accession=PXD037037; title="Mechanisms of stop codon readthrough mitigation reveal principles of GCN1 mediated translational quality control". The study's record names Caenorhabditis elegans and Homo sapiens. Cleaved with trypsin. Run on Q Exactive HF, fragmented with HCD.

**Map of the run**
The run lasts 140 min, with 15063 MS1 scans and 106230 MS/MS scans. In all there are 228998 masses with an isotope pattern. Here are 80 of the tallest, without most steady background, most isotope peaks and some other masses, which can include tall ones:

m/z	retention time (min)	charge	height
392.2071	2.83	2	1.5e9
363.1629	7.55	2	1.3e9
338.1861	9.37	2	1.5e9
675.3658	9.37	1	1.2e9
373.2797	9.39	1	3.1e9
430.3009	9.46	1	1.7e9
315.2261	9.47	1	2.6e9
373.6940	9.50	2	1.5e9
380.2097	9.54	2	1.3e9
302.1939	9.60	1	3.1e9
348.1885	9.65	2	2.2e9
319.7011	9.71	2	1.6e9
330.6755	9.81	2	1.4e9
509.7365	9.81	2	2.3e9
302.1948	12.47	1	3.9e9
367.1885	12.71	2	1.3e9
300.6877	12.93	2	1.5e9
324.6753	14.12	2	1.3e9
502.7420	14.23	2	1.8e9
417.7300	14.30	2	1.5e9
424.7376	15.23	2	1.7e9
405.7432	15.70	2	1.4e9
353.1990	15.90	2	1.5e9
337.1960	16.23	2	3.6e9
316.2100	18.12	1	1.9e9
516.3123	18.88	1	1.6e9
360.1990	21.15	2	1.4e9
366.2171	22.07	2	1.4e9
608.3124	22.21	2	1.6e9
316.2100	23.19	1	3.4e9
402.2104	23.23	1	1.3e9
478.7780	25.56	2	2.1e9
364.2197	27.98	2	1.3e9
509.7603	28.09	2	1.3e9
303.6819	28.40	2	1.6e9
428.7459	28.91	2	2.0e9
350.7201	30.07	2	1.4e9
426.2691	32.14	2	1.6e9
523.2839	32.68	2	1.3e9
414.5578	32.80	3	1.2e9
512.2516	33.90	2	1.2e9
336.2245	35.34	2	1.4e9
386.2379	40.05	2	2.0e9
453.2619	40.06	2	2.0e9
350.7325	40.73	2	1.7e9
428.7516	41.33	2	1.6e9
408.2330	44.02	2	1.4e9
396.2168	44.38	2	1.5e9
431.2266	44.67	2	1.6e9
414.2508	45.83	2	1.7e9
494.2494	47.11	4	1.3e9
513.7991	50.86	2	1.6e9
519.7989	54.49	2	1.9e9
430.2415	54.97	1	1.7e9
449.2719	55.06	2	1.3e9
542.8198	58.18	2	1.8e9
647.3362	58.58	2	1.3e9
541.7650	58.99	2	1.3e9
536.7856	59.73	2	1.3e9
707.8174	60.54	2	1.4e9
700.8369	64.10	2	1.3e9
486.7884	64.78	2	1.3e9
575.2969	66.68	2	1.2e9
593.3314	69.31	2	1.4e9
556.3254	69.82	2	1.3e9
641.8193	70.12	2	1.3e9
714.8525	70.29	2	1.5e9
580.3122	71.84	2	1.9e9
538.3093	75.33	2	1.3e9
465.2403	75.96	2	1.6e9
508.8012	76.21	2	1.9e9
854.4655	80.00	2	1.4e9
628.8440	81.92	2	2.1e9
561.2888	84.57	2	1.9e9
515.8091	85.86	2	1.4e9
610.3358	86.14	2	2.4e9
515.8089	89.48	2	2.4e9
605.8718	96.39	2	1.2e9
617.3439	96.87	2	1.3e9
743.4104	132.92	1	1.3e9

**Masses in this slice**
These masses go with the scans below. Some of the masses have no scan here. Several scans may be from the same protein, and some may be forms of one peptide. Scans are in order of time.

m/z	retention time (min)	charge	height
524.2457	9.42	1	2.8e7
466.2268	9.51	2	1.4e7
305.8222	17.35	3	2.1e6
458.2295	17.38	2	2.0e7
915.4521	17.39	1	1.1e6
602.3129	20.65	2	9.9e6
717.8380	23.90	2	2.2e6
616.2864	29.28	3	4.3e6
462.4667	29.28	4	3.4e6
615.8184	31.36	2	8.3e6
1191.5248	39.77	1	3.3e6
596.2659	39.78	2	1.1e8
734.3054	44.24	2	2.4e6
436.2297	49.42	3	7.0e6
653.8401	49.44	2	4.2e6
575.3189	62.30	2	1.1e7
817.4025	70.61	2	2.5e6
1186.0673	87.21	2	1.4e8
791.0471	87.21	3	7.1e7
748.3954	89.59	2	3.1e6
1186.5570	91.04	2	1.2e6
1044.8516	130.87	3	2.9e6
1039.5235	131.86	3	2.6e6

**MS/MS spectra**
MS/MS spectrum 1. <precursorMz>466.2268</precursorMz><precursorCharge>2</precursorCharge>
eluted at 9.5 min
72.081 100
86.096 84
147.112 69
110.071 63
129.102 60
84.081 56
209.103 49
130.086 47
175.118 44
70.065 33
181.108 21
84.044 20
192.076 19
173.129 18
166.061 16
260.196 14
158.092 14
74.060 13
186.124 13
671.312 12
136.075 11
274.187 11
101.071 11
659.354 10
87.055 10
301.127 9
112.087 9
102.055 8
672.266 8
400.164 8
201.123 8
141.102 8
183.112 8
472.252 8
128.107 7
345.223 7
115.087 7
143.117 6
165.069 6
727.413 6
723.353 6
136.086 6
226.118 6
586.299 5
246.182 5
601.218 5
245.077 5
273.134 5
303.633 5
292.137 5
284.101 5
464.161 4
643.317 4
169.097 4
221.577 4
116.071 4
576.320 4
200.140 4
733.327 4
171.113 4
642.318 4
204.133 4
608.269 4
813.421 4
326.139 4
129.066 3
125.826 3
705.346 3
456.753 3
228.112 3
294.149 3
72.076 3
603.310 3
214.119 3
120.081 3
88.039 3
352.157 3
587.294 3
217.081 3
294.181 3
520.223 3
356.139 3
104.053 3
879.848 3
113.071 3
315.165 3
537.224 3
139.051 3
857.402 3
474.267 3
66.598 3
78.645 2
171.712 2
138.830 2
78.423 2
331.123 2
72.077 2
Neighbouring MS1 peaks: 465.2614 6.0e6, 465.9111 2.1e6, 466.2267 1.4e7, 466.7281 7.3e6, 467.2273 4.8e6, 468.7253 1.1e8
Annotated peaks: {"86.096": "immonium L/I", "147.112": "y1", "110.071": "immonium H", "129.102": "y1-18", "84.081": "immonium K-17", "209.103": "b2", "130.086": "y1-17", "181.108": "a2", "260.196": "y2", "659.354": "y6-64", "87.055": "immonium N", "672.266": "b6", "723.353": "y6", "601.218": "b5", "464.161": "M[Oxidation]MNA internal", "576.320": "y5", "356.139": "b3", "104.053": "immonium M", "537.224": "b5-64"}
Putative peptide: AHM[Oxidation]MNAIK [very strong, 98%]
Source protein: Probable rRNA-processing protein EBP2 (EBNA1BP2, Q99848, Homo sapiens)

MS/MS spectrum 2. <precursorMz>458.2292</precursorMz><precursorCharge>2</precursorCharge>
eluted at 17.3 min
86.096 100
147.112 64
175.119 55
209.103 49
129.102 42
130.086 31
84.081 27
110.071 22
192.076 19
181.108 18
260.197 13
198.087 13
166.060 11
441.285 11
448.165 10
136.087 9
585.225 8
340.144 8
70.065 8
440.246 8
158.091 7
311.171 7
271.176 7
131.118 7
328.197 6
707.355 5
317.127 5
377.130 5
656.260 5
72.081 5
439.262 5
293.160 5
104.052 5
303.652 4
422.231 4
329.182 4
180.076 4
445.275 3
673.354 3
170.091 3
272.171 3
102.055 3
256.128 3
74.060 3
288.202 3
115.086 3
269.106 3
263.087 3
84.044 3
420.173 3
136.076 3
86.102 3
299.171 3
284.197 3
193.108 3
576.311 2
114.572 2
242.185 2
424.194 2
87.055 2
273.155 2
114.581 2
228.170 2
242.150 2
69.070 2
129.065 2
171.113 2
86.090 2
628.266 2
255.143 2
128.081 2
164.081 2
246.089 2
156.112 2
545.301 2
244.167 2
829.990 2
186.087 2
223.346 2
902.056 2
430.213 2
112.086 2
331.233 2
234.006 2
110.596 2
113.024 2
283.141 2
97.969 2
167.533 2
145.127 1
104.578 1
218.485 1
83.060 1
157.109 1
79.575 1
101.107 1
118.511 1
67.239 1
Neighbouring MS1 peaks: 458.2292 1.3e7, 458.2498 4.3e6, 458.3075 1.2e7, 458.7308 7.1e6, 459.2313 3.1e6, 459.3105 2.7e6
Against scan 1, the neutral mass is about 16.00 Da lighter. The peaks in common include that scan's b2, y1, y2 and y5. Shifted by that mass: scan 1's b3 to 340.144, b5 to 585.225, b6 to 656.260, y6 to 707.355.
Annotated peaks: {"86.096": "immonium L/I", "147.112": "y1", "209.103": "b2", "129.102": "y1-18", "130.086": "y1-17", "84.081": "immonium K-17", "110.071": "immonium H", "181.108": "a2", "260.197": "y2", "448.165": "MMNA internal", "585.225": "b5", "340.144": "b3", "158.091": "NA-28 internal", "707.355": "y6", "317.127": "MNA internal", "377.130": "MMN internal", "656.260": "b6", "104.052": "immonium M", "445.275": "y4", "269.106": "HM internal", "263.087": "MM internal", "299.171": "NAI internal", "576.311": "y5", "242.185": "y2-18", "87.055": "immonium N", "628.266": "a6", "246.089": "MN internal", "186.087": "NA internal", "430.213": "MNAI internal", "331.233": "y3", "101.107": "immonium K"}
Putative peptide: AHMMNAIK [very strong, 99%]
Source protein: Probable rRNA-processing protein EBP2 (EBNA1BP2, Q99848, Homo sapiens)

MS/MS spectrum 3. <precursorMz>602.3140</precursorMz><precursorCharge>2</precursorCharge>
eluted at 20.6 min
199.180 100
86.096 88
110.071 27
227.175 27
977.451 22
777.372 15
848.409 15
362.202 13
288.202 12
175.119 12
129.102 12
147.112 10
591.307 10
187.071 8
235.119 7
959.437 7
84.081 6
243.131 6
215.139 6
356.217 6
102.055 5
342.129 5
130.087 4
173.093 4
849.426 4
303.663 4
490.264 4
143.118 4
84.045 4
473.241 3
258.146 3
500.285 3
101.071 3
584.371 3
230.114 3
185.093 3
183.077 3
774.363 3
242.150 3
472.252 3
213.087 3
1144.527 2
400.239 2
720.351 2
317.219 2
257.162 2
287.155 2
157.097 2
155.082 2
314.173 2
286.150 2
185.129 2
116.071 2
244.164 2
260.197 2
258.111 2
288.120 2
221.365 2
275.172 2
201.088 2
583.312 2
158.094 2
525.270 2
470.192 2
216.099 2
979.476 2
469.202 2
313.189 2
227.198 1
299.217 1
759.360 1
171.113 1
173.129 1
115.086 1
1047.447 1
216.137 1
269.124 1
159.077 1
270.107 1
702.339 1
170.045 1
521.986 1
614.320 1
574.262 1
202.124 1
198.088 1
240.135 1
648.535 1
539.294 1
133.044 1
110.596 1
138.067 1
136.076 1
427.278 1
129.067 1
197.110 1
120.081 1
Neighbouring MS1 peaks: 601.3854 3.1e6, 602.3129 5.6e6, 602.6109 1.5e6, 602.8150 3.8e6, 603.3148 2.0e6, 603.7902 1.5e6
Annotated peaks: {"199.180": "a2", "86.096": "immonium L/I", "227.175": "b2", "977.451": "y9", "777.372": "y7", "848.409": "y8", "362.202": "y3", "129.102": "y1-18", "147.112": "y1", "591.307": "y5", "187.071": "GE internal", "959.437": "y9-18", "84.081": "immonium K-17", "356.217": "b3", "102.055": "immonium E", "130.087": "y1-17", "173.093": "EA-28 internal", "490.264": "y4", "84.045": "immonium E-18", "258.146": "y2-17", "101.071": "immonium Q", "230.114": "TQ internal", "183.077": "EA-18 internal", "472.252": "y4-18", "720.351": "y6", "257.162": "y2-18", "287.155": "y5-18(2+)", "314.173": "IEA internal", "288.120": "GET internal", "275.172": "y2", "201.088": "EA internal", "216.099": "QS internal", "759.360": "y7-18", "159.077": "GE-28 internal", "270.107": "GET-18 internal", "702.339": "y6-18", "198.088": "QS-18 internal", "129.067": "AG internal"}
Putative peptide: LIEAGETQSQK [very strong, 99%]
Source protein: TBC1 domain family member 31 (TBC1D31, Q96DN5, Homo sapiens)

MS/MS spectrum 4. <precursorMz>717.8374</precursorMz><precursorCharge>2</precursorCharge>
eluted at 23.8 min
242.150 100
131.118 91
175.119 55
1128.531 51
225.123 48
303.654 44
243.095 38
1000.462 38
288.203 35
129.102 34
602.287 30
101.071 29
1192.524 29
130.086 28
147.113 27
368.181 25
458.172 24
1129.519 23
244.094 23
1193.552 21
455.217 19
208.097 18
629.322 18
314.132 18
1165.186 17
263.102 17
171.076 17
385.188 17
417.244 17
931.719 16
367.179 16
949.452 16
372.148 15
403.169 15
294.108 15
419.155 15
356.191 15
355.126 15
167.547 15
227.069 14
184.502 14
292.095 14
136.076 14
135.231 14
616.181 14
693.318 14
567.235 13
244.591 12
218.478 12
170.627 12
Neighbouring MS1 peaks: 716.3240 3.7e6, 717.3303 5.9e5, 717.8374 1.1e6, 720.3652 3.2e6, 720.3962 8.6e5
Annotated peaks: {"242.150": "b2", "175.119": "y1", "1128.531": "y9-64", "225.123": "b2-17", "1000.462": "y8-64", "288.203": "y2", "101.071": "immonium Q", "1192.524": "y9", "629.322": "y5-64", "417.244": "y3", "372.148": "QQD internal", "693.318": "y5"}
Putative peptide: LQQDQQEM[Oxidation]ELR at M+1 [very strong, 99%]
Source protein: TBC1 domain family member 31 (TBC1D31, Q96DN5, Homo sapiens)

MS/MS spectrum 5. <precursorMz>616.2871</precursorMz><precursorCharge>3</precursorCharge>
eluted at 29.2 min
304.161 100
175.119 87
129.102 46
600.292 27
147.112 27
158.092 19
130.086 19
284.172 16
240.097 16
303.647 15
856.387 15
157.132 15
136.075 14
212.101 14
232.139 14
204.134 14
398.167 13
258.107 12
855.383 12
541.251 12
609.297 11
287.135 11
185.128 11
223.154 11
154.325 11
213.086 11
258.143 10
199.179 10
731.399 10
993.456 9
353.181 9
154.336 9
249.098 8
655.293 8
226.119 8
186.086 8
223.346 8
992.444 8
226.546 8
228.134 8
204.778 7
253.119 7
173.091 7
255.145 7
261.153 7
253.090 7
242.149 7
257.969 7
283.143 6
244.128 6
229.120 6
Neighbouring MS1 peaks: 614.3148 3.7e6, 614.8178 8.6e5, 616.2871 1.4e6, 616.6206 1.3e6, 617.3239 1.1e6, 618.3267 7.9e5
Annotated peaks: {"129.102": "y1-18", "147.112": "y1", "130.086": "y1-17", "284.172": "y2", "240.097": "b2-18", "258.107": "b2", "855.383": "y7", "541.251": "y4", "609.297": "b6-18", "993.456": "y8 M+1", "353.181": "b3-18", "655.293": "y5", "992.444": "y8"}
Putative peptide: QEINAAVEHAENPC[Carbamidomethyl]HK [strong, 90%]
Source protein: TBC1 domain family member 31 (TBC1D31, Q96DN5, Homo sapiens)

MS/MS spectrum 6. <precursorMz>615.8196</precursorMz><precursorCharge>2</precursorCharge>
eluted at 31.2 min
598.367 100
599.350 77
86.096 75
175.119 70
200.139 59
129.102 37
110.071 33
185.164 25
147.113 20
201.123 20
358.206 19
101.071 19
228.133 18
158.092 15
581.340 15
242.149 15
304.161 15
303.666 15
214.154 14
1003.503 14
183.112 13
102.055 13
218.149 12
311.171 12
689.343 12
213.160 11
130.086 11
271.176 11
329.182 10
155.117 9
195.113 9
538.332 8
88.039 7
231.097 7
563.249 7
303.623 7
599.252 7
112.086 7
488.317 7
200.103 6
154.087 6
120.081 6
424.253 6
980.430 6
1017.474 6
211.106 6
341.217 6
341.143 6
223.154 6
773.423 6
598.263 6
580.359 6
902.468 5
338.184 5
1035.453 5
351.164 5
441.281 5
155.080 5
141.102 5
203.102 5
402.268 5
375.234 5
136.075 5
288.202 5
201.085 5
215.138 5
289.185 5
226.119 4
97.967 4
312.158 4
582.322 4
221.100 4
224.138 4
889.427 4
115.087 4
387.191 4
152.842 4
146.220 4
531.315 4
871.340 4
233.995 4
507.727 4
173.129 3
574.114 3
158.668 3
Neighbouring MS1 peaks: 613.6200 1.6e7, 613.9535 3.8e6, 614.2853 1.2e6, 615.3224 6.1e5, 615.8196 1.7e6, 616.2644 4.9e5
Annotated peaks: {"86.096": "immonium L/I", "200.139": "a2", "129.102": "y1-18", "147.113": "y1", "201.123": "y2-17", "101.071": "immonium Q", "228.133": "b2", "1003.503": "y9", "102.055": "immonium E", "218.149": "y2", "311.171": "b3-18", "130.086": "y1-17", "329.182": "b3", "211.106": "b2-17", "773.423": "y7", "902.468": "y8", "402.268": "y4", "312.158": "b3-17", "531.315": "y5"}
Putative peptide: NLTENQEALAK [very strong, 99%]
Source protein: TBC1 domain family member 31 (TBC1D31, Q96DN5, Homo sapiens)

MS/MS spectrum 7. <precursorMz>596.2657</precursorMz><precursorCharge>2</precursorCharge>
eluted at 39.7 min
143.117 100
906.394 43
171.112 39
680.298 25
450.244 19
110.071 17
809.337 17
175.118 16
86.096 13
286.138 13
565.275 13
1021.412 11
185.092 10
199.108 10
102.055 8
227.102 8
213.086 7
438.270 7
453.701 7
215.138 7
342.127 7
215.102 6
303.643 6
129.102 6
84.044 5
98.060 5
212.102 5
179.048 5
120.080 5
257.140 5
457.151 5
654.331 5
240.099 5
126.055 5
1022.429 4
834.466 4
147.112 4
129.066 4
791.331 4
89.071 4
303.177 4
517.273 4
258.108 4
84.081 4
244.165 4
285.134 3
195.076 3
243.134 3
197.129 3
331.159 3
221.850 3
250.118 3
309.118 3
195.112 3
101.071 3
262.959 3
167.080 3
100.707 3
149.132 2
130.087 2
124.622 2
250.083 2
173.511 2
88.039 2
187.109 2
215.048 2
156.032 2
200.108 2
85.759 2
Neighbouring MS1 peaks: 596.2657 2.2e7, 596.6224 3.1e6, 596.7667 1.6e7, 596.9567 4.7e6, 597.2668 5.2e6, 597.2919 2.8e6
Annotated peaks: {"143.117": "a2", "906.394": "y7", "171.112": "b2", "680.298": "y5", "450.244": "y3", "809.337": "y6", "175.118": "y1", "286.138": "b3", "565.275": "y4", "1021.412": "y8", "185.092": "DP-28 internal", "199.108": "PE-28 internal", "102.055": "immonium E", "227.102": "PE internal", "213.086": "DP internal", "453.701": "y7(2+)", "342.127": "DPE internal", "215.102": "VD internal", "84.044": "immonium E-18", "120.080": "immonium F", "457.151": "DPED internal", "791.331": "y6-18", "303.177": "y2", "101.071": "immonium Q", "88.039": "immonium D", "187.109": "VD-28 internal"}
Putative peptide: AVDPEDDFQR [very strong, 99%]
Source protein: Probable rRNA-processing protein EBP2 (EBNA1BP2, Q99848, Homo sapiens)

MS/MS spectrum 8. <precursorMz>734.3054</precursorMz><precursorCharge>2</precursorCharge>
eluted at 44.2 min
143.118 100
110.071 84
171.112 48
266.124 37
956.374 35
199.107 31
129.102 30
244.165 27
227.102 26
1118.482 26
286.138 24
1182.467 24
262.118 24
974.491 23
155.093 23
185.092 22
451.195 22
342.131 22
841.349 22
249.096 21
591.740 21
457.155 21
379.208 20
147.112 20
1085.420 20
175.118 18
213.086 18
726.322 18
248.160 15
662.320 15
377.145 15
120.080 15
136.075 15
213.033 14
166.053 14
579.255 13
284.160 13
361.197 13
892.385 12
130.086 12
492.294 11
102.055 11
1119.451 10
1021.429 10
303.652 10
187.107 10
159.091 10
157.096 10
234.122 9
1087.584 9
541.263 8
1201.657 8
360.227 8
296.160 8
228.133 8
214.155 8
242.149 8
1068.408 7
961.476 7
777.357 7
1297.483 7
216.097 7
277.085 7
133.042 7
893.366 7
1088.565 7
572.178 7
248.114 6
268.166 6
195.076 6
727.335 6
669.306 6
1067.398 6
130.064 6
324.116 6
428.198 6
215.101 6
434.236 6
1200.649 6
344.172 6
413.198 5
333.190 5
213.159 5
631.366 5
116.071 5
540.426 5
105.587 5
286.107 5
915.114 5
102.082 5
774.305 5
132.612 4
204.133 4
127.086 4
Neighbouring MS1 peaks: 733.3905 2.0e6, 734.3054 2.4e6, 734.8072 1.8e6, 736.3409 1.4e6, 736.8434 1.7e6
Relative to scan 7, the neutral mass is about 276.08 Da heavier. The peaks in common include scan 7's b2 and b3. Moved by the same mass: that scan's y1 to 451.195 (y3 here), y2 to 579.255 (y4 here), y3 to 726.322 (y5 here), y4 to 841.349 (y6 here), y5 to 956.374 (y7 here).
Annotated peaks: {"143.118": "a2", "171.112": "b2", "956.374": "y7", "286.138": "b3", "1182.467": "y9", "451.195": "y3", "342.131": "DPE internal", "841.349": "y6", "591.740": "y9(2+)", "457.155": "DPED internal", "1085.420": "y8", "726.322": "y5", "662.320": "y5-64", "120.080": "immonium F", "166.053": "y1", "579.255": "y4", "102.055": "immonium E", "1068.408": "y8-18 M+1", "277.085": "y2-18", "1067.398": "y8-18", "324.116": "DPE-18 internal"}
Putative peptide: AVDPEDDFQREM[Oxidation] [very strong, 99%]
Source protein: Probable rRNA-processing protein EBP2 (EBNA1BP2, Q99848, Homo sapiens)

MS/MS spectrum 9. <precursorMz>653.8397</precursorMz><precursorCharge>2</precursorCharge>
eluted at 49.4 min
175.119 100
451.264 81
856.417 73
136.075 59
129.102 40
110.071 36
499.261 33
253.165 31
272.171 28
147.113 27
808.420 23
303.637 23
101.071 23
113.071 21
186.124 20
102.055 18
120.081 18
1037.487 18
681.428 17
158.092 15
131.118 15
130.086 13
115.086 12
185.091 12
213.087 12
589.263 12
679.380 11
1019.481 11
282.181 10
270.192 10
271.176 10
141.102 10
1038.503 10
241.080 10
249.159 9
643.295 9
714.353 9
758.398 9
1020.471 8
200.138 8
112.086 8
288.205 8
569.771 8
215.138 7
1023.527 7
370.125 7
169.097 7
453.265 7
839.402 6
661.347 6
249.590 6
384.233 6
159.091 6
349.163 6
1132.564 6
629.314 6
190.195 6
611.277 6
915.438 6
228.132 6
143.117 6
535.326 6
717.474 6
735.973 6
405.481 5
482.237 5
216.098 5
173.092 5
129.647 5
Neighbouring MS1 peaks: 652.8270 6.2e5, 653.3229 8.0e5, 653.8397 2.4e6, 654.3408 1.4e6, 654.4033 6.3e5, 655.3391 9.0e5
Annotated peaks: {"175.119": "y1", "451.264": "y3", "856.417": "b7", "136.075": "immonium Y", "499.261": "b4", "253.165": "b2-17", "808.420": "y6", "102.055": "immonium E", "1037.487": "y8", "158.092": "y1-17", "679.380": "y5", "1019.481": "b8", "270.192": "b2", "271.176": "y2-17", "1020.471": "y8-17", "112.086": "immonium R-17", "288.205": "y2", "384.233": "b3", "1132.564": "b9", "611.277": "b5-17", "482.237": "b4-17"}
Putative peptide: IRNDELDYLR [very strong, 99%]
Source protein: TBC1 domain family member 31 (TBC1D31, Q96DN5, Homo sapiens)

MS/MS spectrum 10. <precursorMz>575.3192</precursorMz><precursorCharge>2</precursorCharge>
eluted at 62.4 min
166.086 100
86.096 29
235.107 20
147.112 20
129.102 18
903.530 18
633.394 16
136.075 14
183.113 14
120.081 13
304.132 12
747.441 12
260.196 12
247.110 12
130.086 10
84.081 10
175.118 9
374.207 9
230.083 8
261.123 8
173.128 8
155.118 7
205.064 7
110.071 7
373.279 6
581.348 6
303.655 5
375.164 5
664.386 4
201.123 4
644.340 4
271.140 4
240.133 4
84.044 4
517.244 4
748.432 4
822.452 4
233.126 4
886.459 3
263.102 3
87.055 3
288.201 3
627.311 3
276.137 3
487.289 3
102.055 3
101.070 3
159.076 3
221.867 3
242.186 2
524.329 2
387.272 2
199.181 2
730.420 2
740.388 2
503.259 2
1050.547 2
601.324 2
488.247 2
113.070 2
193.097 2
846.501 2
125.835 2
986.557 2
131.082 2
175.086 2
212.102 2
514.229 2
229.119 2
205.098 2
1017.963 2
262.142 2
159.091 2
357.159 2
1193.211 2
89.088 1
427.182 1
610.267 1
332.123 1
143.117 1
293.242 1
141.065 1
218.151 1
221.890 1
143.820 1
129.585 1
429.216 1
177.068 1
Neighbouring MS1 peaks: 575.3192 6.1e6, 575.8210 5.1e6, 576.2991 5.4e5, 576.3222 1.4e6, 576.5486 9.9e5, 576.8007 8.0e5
Annotated peaks: {"86.096": "immonium L/I", "147.112": "y1", "129.102": "y1-18", "903.530": "y8", "633.394": "y5", "136.075": "immonium Y", "183.113": "b2-64", "304.132": "b3", "747.441": "y6", "260.196": "y2", "247.110": "b2", "130.086": "y1-17", "84.081": "immonium K-17", "374.207": "PYI internal", "373.279": "y3", "375.164": "NPY internal", "271.140": "GVN internal", "240.133": "b3-64", "517.244": "b5", "87.055": "immonium N", "276.137": "a3", "487.289": "PYIL internal", "242.186": "y2-18", "730.420": "y6-17", "1050.547": "y9", "488.247": "NPYI internal", "846.501": "y7", "986.557": "y9-64"}
Putative peptide: VM[Oxidation]GVNPYILK [very strong, 99%]
Source protein: Ubiquinol-cytochrome c reductase complex assembly factor 1 (UQCC1, Q9NVA1, Homo sapiens)

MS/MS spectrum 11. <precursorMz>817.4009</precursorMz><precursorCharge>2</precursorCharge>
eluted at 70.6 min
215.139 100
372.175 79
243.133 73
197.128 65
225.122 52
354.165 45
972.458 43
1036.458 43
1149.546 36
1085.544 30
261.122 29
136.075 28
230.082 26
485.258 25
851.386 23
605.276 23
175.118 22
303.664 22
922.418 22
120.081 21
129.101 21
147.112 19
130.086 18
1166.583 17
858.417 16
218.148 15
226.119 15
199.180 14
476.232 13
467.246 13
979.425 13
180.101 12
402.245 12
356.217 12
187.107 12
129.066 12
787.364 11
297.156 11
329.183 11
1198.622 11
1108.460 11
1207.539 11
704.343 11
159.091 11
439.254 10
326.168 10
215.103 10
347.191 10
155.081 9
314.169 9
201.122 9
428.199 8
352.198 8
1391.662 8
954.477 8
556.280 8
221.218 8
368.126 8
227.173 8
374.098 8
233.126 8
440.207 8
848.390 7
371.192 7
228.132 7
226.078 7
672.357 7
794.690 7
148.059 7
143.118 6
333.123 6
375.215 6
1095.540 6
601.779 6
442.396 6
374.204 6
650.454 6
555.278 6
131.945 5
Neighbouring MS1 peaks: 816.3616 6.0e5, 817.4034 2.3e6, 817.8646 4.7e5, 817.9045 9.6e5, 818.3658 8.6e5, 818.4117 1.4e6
Annotated peaks: {"215.139": "a2", "372.175": "b3", "243.133": "b2", "225.122": "b2-18", "354.165": "b3-18", "972.458": "y9-64", "1036.458": "y9", "1149.546": "y10", "1085.544": "y10-64", "485.258": "b4", "851.386": "y7", "605.276": "y5", "922.418": "y8", "129.101": "y1-18", "147.112": "y1", "130.086": "y1-17", "858.417": "y8-64", "218.148": "y2", "199.180": "II-28 internal", "476.232": "y4", "467.246": "b4-18", "356.217": "IEI internal", "329.183": "y3-18", "1198.622": "y11-64", "704.343": "y6", "347.191": "y3", "201.122": "y2-17", "1391.662": "y12", "227.173": "II internal", "228.132": "IN internal", "333.123": "NAM[Oxidation] internal"}
Putative peptide: EIEIINAM[Oxidation]VEEEAK [very strong, 99%]
Source protein: TBC1 domain family member 31 (TBC1D31, Q96DN5, Homo sapiens)

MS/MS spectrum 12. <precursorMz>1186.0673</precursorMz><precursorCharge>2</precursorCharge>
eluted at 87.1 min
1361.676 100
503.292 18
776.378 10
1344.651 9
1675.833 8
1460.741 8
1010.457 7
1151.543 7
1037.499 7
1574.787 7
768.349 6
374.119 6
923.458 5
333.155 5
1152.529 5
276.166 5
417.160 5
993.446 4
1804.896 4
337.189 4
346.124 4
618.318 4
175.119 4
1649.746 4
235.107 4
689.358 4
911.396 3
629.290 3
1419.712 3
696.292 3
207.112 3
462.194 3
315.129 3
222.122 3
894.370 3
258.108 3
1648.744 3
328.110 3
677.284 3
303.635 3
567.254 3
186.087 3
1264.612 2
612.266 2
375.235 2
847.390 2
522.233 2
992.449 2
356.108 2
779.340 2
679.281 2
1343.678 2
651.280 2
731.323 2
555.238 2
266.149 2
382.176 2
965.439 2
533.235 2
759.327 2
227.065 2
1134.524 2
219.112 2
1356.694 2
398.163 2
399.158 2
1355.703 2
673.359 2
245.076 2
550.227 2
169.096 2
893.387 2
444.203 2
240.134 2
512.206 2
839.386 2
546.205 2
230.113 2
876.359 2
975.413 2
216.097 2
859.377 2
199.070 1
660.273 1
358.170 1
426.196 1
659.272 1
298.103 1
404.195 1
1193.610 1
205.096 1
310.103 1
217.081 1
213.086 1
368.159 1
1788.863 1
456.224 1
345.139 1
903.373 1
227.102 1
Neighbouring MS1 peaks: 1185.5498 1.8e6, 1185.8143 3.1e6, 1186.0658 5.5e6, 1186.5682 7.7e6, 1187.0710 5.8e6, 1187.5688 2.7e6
Annotated peaks: {"1361.676": "y12", "503.292": "y4", "1344.651": "y12-17", "1675.833": "y15", "1460.741": "y13", "1010.457": "b9", "1151.543": "y10", "1037.499": "y9", "1574.787": "y14", "923.458": "y8", "333.155": "FGQ internal", "276.166": "y2", "1804.896": "y16", "618.318": "y5", "175.119": "y1", "235.107": "b2", "689.358": "y6", "911.396": "b8", "696.292": "b6", "207.112": "a2", "462.194": "FGQE internal", "315.129": "GQE internal", "894.370": "b8-17", "258.108": "QE internal", "567.254": "b5", "186.087": "GQ internal", "1264.612": "y11", "375.235": "y3", "992.449": "b9-18", "779.340": "b7-18", "1343.678": "y12-18", "382.176": "b3", "1134.524": "y10-17", "219.112": "AF internal", "550.227": "b5-17", "893.387": "b8-18", "230.113": "QE-28 internal", "216.097": "TN internal", "404.195": "AFGQ internal", "205.096": "FG internal", "345.139": "ETN internal"}
Putative peptide: YAFGQETNVPLNNFSADQVTR [very strong, 99%]
Source protein: NADH dehydrogenase [ubiquinone] 1 alpha subcomplex subunit 2 (NDUFA2, O43678, Homo sapiens)

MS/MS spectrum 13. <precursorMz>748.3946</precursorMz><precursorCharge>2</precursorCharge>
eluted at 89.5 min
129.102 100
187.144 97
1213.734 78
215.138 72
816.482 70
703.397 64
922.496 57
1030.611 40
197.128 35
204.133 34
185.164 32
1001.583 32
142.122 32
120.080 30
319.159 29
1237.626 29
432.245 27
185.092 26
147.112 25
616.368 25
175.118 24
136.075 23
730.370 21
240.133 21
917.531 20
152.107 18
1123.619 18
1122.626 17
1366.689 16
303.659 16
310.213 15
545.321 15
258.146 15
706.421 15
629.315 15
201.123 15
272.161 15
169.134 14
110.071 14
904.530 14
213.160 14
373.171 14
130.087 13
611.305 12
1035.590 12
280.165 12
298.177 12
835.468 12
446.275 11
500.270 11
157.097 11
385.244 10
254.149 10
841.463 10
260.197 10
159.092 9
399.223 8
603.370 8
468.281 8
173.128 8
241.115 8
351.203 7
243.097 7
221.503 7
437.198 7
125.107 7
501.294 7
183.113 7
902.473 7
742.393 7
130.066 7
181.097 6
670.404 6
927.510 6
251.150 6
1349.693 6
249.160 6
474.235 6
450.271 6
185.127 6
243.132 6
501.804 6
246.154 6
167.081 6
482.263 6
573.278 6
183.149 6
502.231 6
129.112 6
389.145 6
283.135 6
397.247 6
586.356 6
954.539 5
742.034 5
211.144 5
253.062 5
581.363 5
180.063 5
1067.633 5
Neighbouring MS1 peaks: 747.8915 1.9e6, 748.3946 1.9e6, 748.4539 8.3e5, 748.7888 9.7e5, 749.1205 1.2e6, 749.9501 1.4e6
Annotated peaks: nothing assigned
Putative peptide: unknown

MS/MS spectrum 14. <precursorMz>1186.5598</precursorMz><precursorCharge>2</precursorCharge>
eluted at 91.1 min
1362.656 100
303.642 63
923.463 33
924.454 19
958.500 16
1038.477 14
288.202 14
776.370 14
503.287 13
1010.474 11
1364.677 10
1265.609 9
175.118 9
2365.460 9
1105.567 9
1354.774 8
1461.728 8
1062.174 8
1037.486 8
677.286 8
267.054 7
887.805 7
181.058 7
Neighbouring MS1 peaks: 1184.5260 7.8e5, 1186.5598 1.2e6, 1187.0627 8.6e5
Compared with scan 12, this peptide measures about 0.99 Da heavier. The peaks in common include scan 12's b9, y1, y4 and y8. Shifted by that mass: that scan's y9 to 1038.477, y11 to 1265.609, y12 to 1362.656, y13 to 1461.728.
Annotated peaks: {"1362.656": "y12", "923.463": "y8", "1038.477": "y9", "503.287": "y4", "1010.474": "b9", "1265.609": "y11", "175.118": "y1", "1461.728": "y13"}
Putative peptide: YAFGQETNVPLNN[Deamidated]FSADQVTR [moderate, 80%]; YAFGQETNVPLN[Deamidated]NFSADQVTR [very weak, 5%]; something unlisted [very weak, 15%]
Source protein: NADH dehydrogenase [ubiquinone] 1 alpha subcomplex subunit 2 (NDUFA2, O43678, Homo sapiens)

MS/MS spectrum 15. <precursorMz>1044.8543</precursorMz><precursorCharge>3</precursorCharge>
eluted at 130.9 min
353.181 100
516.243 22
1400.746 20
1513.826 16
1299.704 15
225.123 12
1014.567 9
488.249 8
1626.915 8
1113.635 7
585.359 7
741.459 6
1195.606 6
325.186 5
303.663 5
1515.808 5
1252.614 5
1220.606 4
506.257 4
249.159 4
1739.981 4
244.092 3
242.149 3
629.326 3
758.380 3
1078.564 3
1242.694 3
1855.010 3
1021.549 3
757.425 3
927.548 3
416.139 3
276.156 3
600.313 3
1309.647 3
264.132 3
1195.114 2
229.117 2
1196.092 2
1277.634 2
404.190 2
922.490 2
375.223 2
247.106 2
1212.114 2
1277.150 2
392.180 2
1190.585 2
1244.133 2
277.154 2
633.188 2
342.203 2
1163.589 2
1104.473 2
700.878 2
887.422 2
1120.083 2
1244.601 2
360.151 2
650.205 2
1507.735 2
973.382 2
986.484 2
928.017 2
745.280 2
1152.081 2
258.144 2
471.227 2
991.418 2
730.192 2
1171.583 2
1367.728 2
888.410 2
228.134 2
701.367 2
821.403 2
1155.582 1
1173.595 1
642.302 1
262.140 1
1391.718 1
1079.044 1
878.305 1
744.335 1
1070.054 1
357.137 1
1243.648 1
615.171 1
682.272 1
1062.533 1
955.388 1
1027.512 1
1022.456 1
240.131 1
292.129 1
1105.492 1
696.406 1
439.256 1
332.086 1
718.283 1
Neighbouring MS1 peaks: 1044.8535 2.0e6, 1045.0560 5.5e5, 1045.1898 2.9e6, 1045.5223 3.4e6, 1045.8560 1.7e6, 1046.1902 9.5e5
Annotated peaks: {"353.181": "b3", "516.243": "b4", "1400.746": "y12", "1513.826": "y13", "1299.704": "y11", "225.123": "b2", "1014.567": "y8", "488.249": "a4", "1626.915": "y14", "1113.635": "y9", "585.359": "y5", "741.459": "y6", "1195.606": "y21(2+) M+1", "325.186": "a3", "1252.614": "y22(2+)", "249.159": "YL-28 internal", "1739.981": "y15", "242.149": "IQ internal", "629.326": "b5", "1242.694": "y10", "1855.010": "y16", "757.425": "y13(2+)", "927.548": "y7", "416.139": "NGED internal", "276.156": "y2", "264.132": "QY-28 internal", "1195.114": "y21(2+)", "229.117": "LD internal", "375.223": "y3", "392.180": "YLD internal", "277.154": "YL internal", "342.203": "DLL internal", "700.878": "y12(2+)", "928.017": "y16(2+)", "258.144": "y2-18", "292.129": "QY internal", "439.256": "PLVE internal"}
Putative peptide: [Gln->pyro-Glu]-QIQYLDSM[Oxidation]NGEDLLLTGEVSWRPLVEK [very strong, 99%]
Source protein: Ubiquinol-cytochrome c reductase complex assembly factor 1 (UQCC1, Q9NVA1, Homo sapiens)

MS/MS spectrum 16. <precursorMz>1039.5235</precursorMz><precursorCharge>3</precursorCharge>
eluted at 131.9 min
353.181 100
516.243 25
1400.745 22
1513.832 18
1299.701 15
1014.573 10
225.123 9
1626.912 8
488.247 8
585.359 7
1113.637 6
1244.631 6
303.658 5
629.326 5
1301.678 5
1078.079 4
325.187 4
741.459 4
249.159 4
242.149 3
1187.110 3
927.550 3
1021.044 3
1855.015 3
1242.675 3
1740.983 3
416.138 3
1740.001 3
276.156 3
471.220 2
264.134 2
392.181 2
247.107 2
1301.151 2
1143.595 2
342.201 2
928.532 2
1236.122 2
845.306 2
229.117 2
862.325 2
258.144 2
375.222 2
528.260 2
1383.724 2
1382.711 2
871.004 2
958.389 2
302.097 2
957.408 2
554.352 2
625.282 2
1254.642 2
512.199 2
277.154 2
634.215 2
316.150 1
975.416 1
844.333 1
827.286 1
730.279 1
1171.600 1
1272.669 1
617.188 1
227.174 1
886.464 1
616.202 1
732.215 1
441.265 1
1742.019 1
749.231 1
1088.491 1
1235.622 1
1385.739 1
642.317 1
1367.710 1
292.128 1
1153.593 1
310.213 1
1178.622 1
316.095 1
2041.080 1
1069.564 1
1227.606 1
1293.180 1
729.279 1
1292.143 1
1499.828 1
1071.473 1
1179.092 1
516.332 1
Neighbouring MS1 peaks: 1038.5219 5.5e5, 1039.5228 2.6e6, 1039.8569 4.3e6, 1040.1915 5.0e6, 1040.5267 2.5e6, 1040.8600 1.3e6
Compared with scan 15, this peptide measures about 15.99 Da lighter. Shared peaks include that scan's y9, y10, y11, y12, y13, y14, y15 and y16. Shifted by that mass, divided by the ion's charge: scan 15's y21(2+) to 1187.110, y22(2+) to 1244.631.
Annotated peaks: {"353.181": "b3", "516.243": "b4", "1400.745": "y12", "1513.832": "y13", "1299.701": "y11", "1014.573": "y8", "225.123": "b2", "1626.912": "y14", "488.247": "a4", "585.359": "y5", "1113.637": "y9", "1244.631": "y22(2+)", "629.326": "b5", "1078.079": "y19(2+)", "325.187": "a3", "741.459": "y6", "249.159": "YL-28 internal", "242.149": "IQ internal", "1187.110": "y21(2+)", "927.550": "y7", "1021.044": "y18(2+)", "1855.015": "y16", "1242.675": "y10", "416.138": "NGED internal", "1740.001": "y15", "276.156": "y2", "264.134": "QY-28 internal", "392.181": "YLD internal", "1301.151": "y23(2+)", "1143.595": "y20(2+)", "342.201": "DLL internal", "1236.122": "y22-17(2+)", "229.117": "LD internal", "258.144": "y2-18", "375.222": "y3", "1383.724": "y12-17", "1382.711": "y24(2+)", "302.097": "GED internal", "277.154": "YL internal", "316.150": "LDS internal", "227.174": "LL internal", "1235.622": "y22-18(2+)", "292.128": "QY internal", "310.213": "PLV internal", "2041.080": "y18", "1069.564": "y19-17(2+)", "1292.143": "y23-18(2+)"}
Putative peptide: [Gln->pyro-Glu]-QIQYLDSMNGEDLLLTGEVSWRPLVEK [very strong, 99%]
Source protein: Ubiquinol-cytochrome c reductase complex assembly factor 1 (UQCC1, Q9NVA1, Homo sapiens)

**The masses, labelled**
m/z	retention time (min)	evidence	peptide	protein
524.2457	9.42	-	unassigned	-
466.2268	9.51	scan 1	AHM[Oxidation]MNAIK	EBNA1BP2
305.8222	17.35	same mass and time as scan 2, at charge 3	AHMMNAIK	EBNA1BP2
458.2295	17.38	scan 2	AHMMNAIK	EBNA1BP2
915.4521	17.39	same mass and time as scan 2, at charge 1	AHMMNAIK	EBNA1BP2
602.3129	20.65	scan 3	LIEAGETQSQK	TBC1D31
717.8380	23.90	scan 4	LQQDQQEM[Oxidation]ELR at M+1	TBC1D31
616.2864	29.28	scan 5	QEINAAVEHAENPC[Carbamidomethyl]HK	TBC1D31
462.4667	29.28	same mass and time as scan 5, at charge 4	QEINAAVEHAENPC[Carbamidomethyl]HK	TBC1D31
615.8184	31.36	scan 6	NLTENQEALAK	TBC1D31
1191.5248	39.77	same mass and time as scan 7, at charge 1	AVDPEDDFQR	EBNA1BP2
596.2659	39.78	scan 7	AVDPEDDFQR	EBNA1BP2
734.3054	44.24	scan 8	AVDPEDDFQREM[Oxidation]	EBNA1BP2
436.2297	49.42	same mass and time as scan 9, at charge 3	IRNDELDYLR	TBC1D31
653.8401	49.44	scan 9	IRNDELDYLR	TBC1D31
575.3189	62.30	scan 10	VM[Oxidation]GVNPYILK	UQCC1
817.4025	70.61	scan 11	EIEIINAM[Oxidation]VEEEAK	TBC1D31
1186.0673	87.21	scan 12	YAFGQETNVPLNNFSADQVTR	NDUFA2
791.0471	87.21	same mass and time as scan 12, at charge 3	YAFGQETNVPLNNFSADQVTR	NDUFA2
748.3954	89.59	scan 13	unassigned	-
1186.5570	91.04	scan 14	YAFGQETNVPLNN[Deamidated]FSADQVTR (site uncertain)	NDUFA2
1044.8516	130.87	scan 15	[Gln->pyro-Glu]-QIQYLDSM[Oxidation]NGEDLLLTGEVSWRPLVEK	UQCC1
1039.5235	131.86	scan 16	[Gln->pyro-Glu]-QIQYLDSMNGEDLLLTGEVSWRPLVEK	UQCC1

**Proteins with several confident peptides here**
- Scans 1, 2, 7 and 8: 3 peptides of Probable rRNA-processing protein EBP2 (EBNA1BP2, Q99848, Homo sapiens). These scans cover residues 95-106 and 193-200 of its 306 residues.
- Scans 3, 4, 5, 6, 9 and 11: 6 peptides of TBC1 domain family member 31 (TBC1D31, Q96DN5, Homo sapiens). These scans cover residues 695-704, 783-793, 834-844, 867-877, 931-944 and 976-991 of its 1066 residues.
- Scans 10, 15 and 16: 2 peptides of Ubiquinol-cytochrome c reductase complex assembly factor 1 (UQCC1, Q9NVA1, Homo sapiens). These scans cover residues 189-198 and 255-281 of its 299 residues.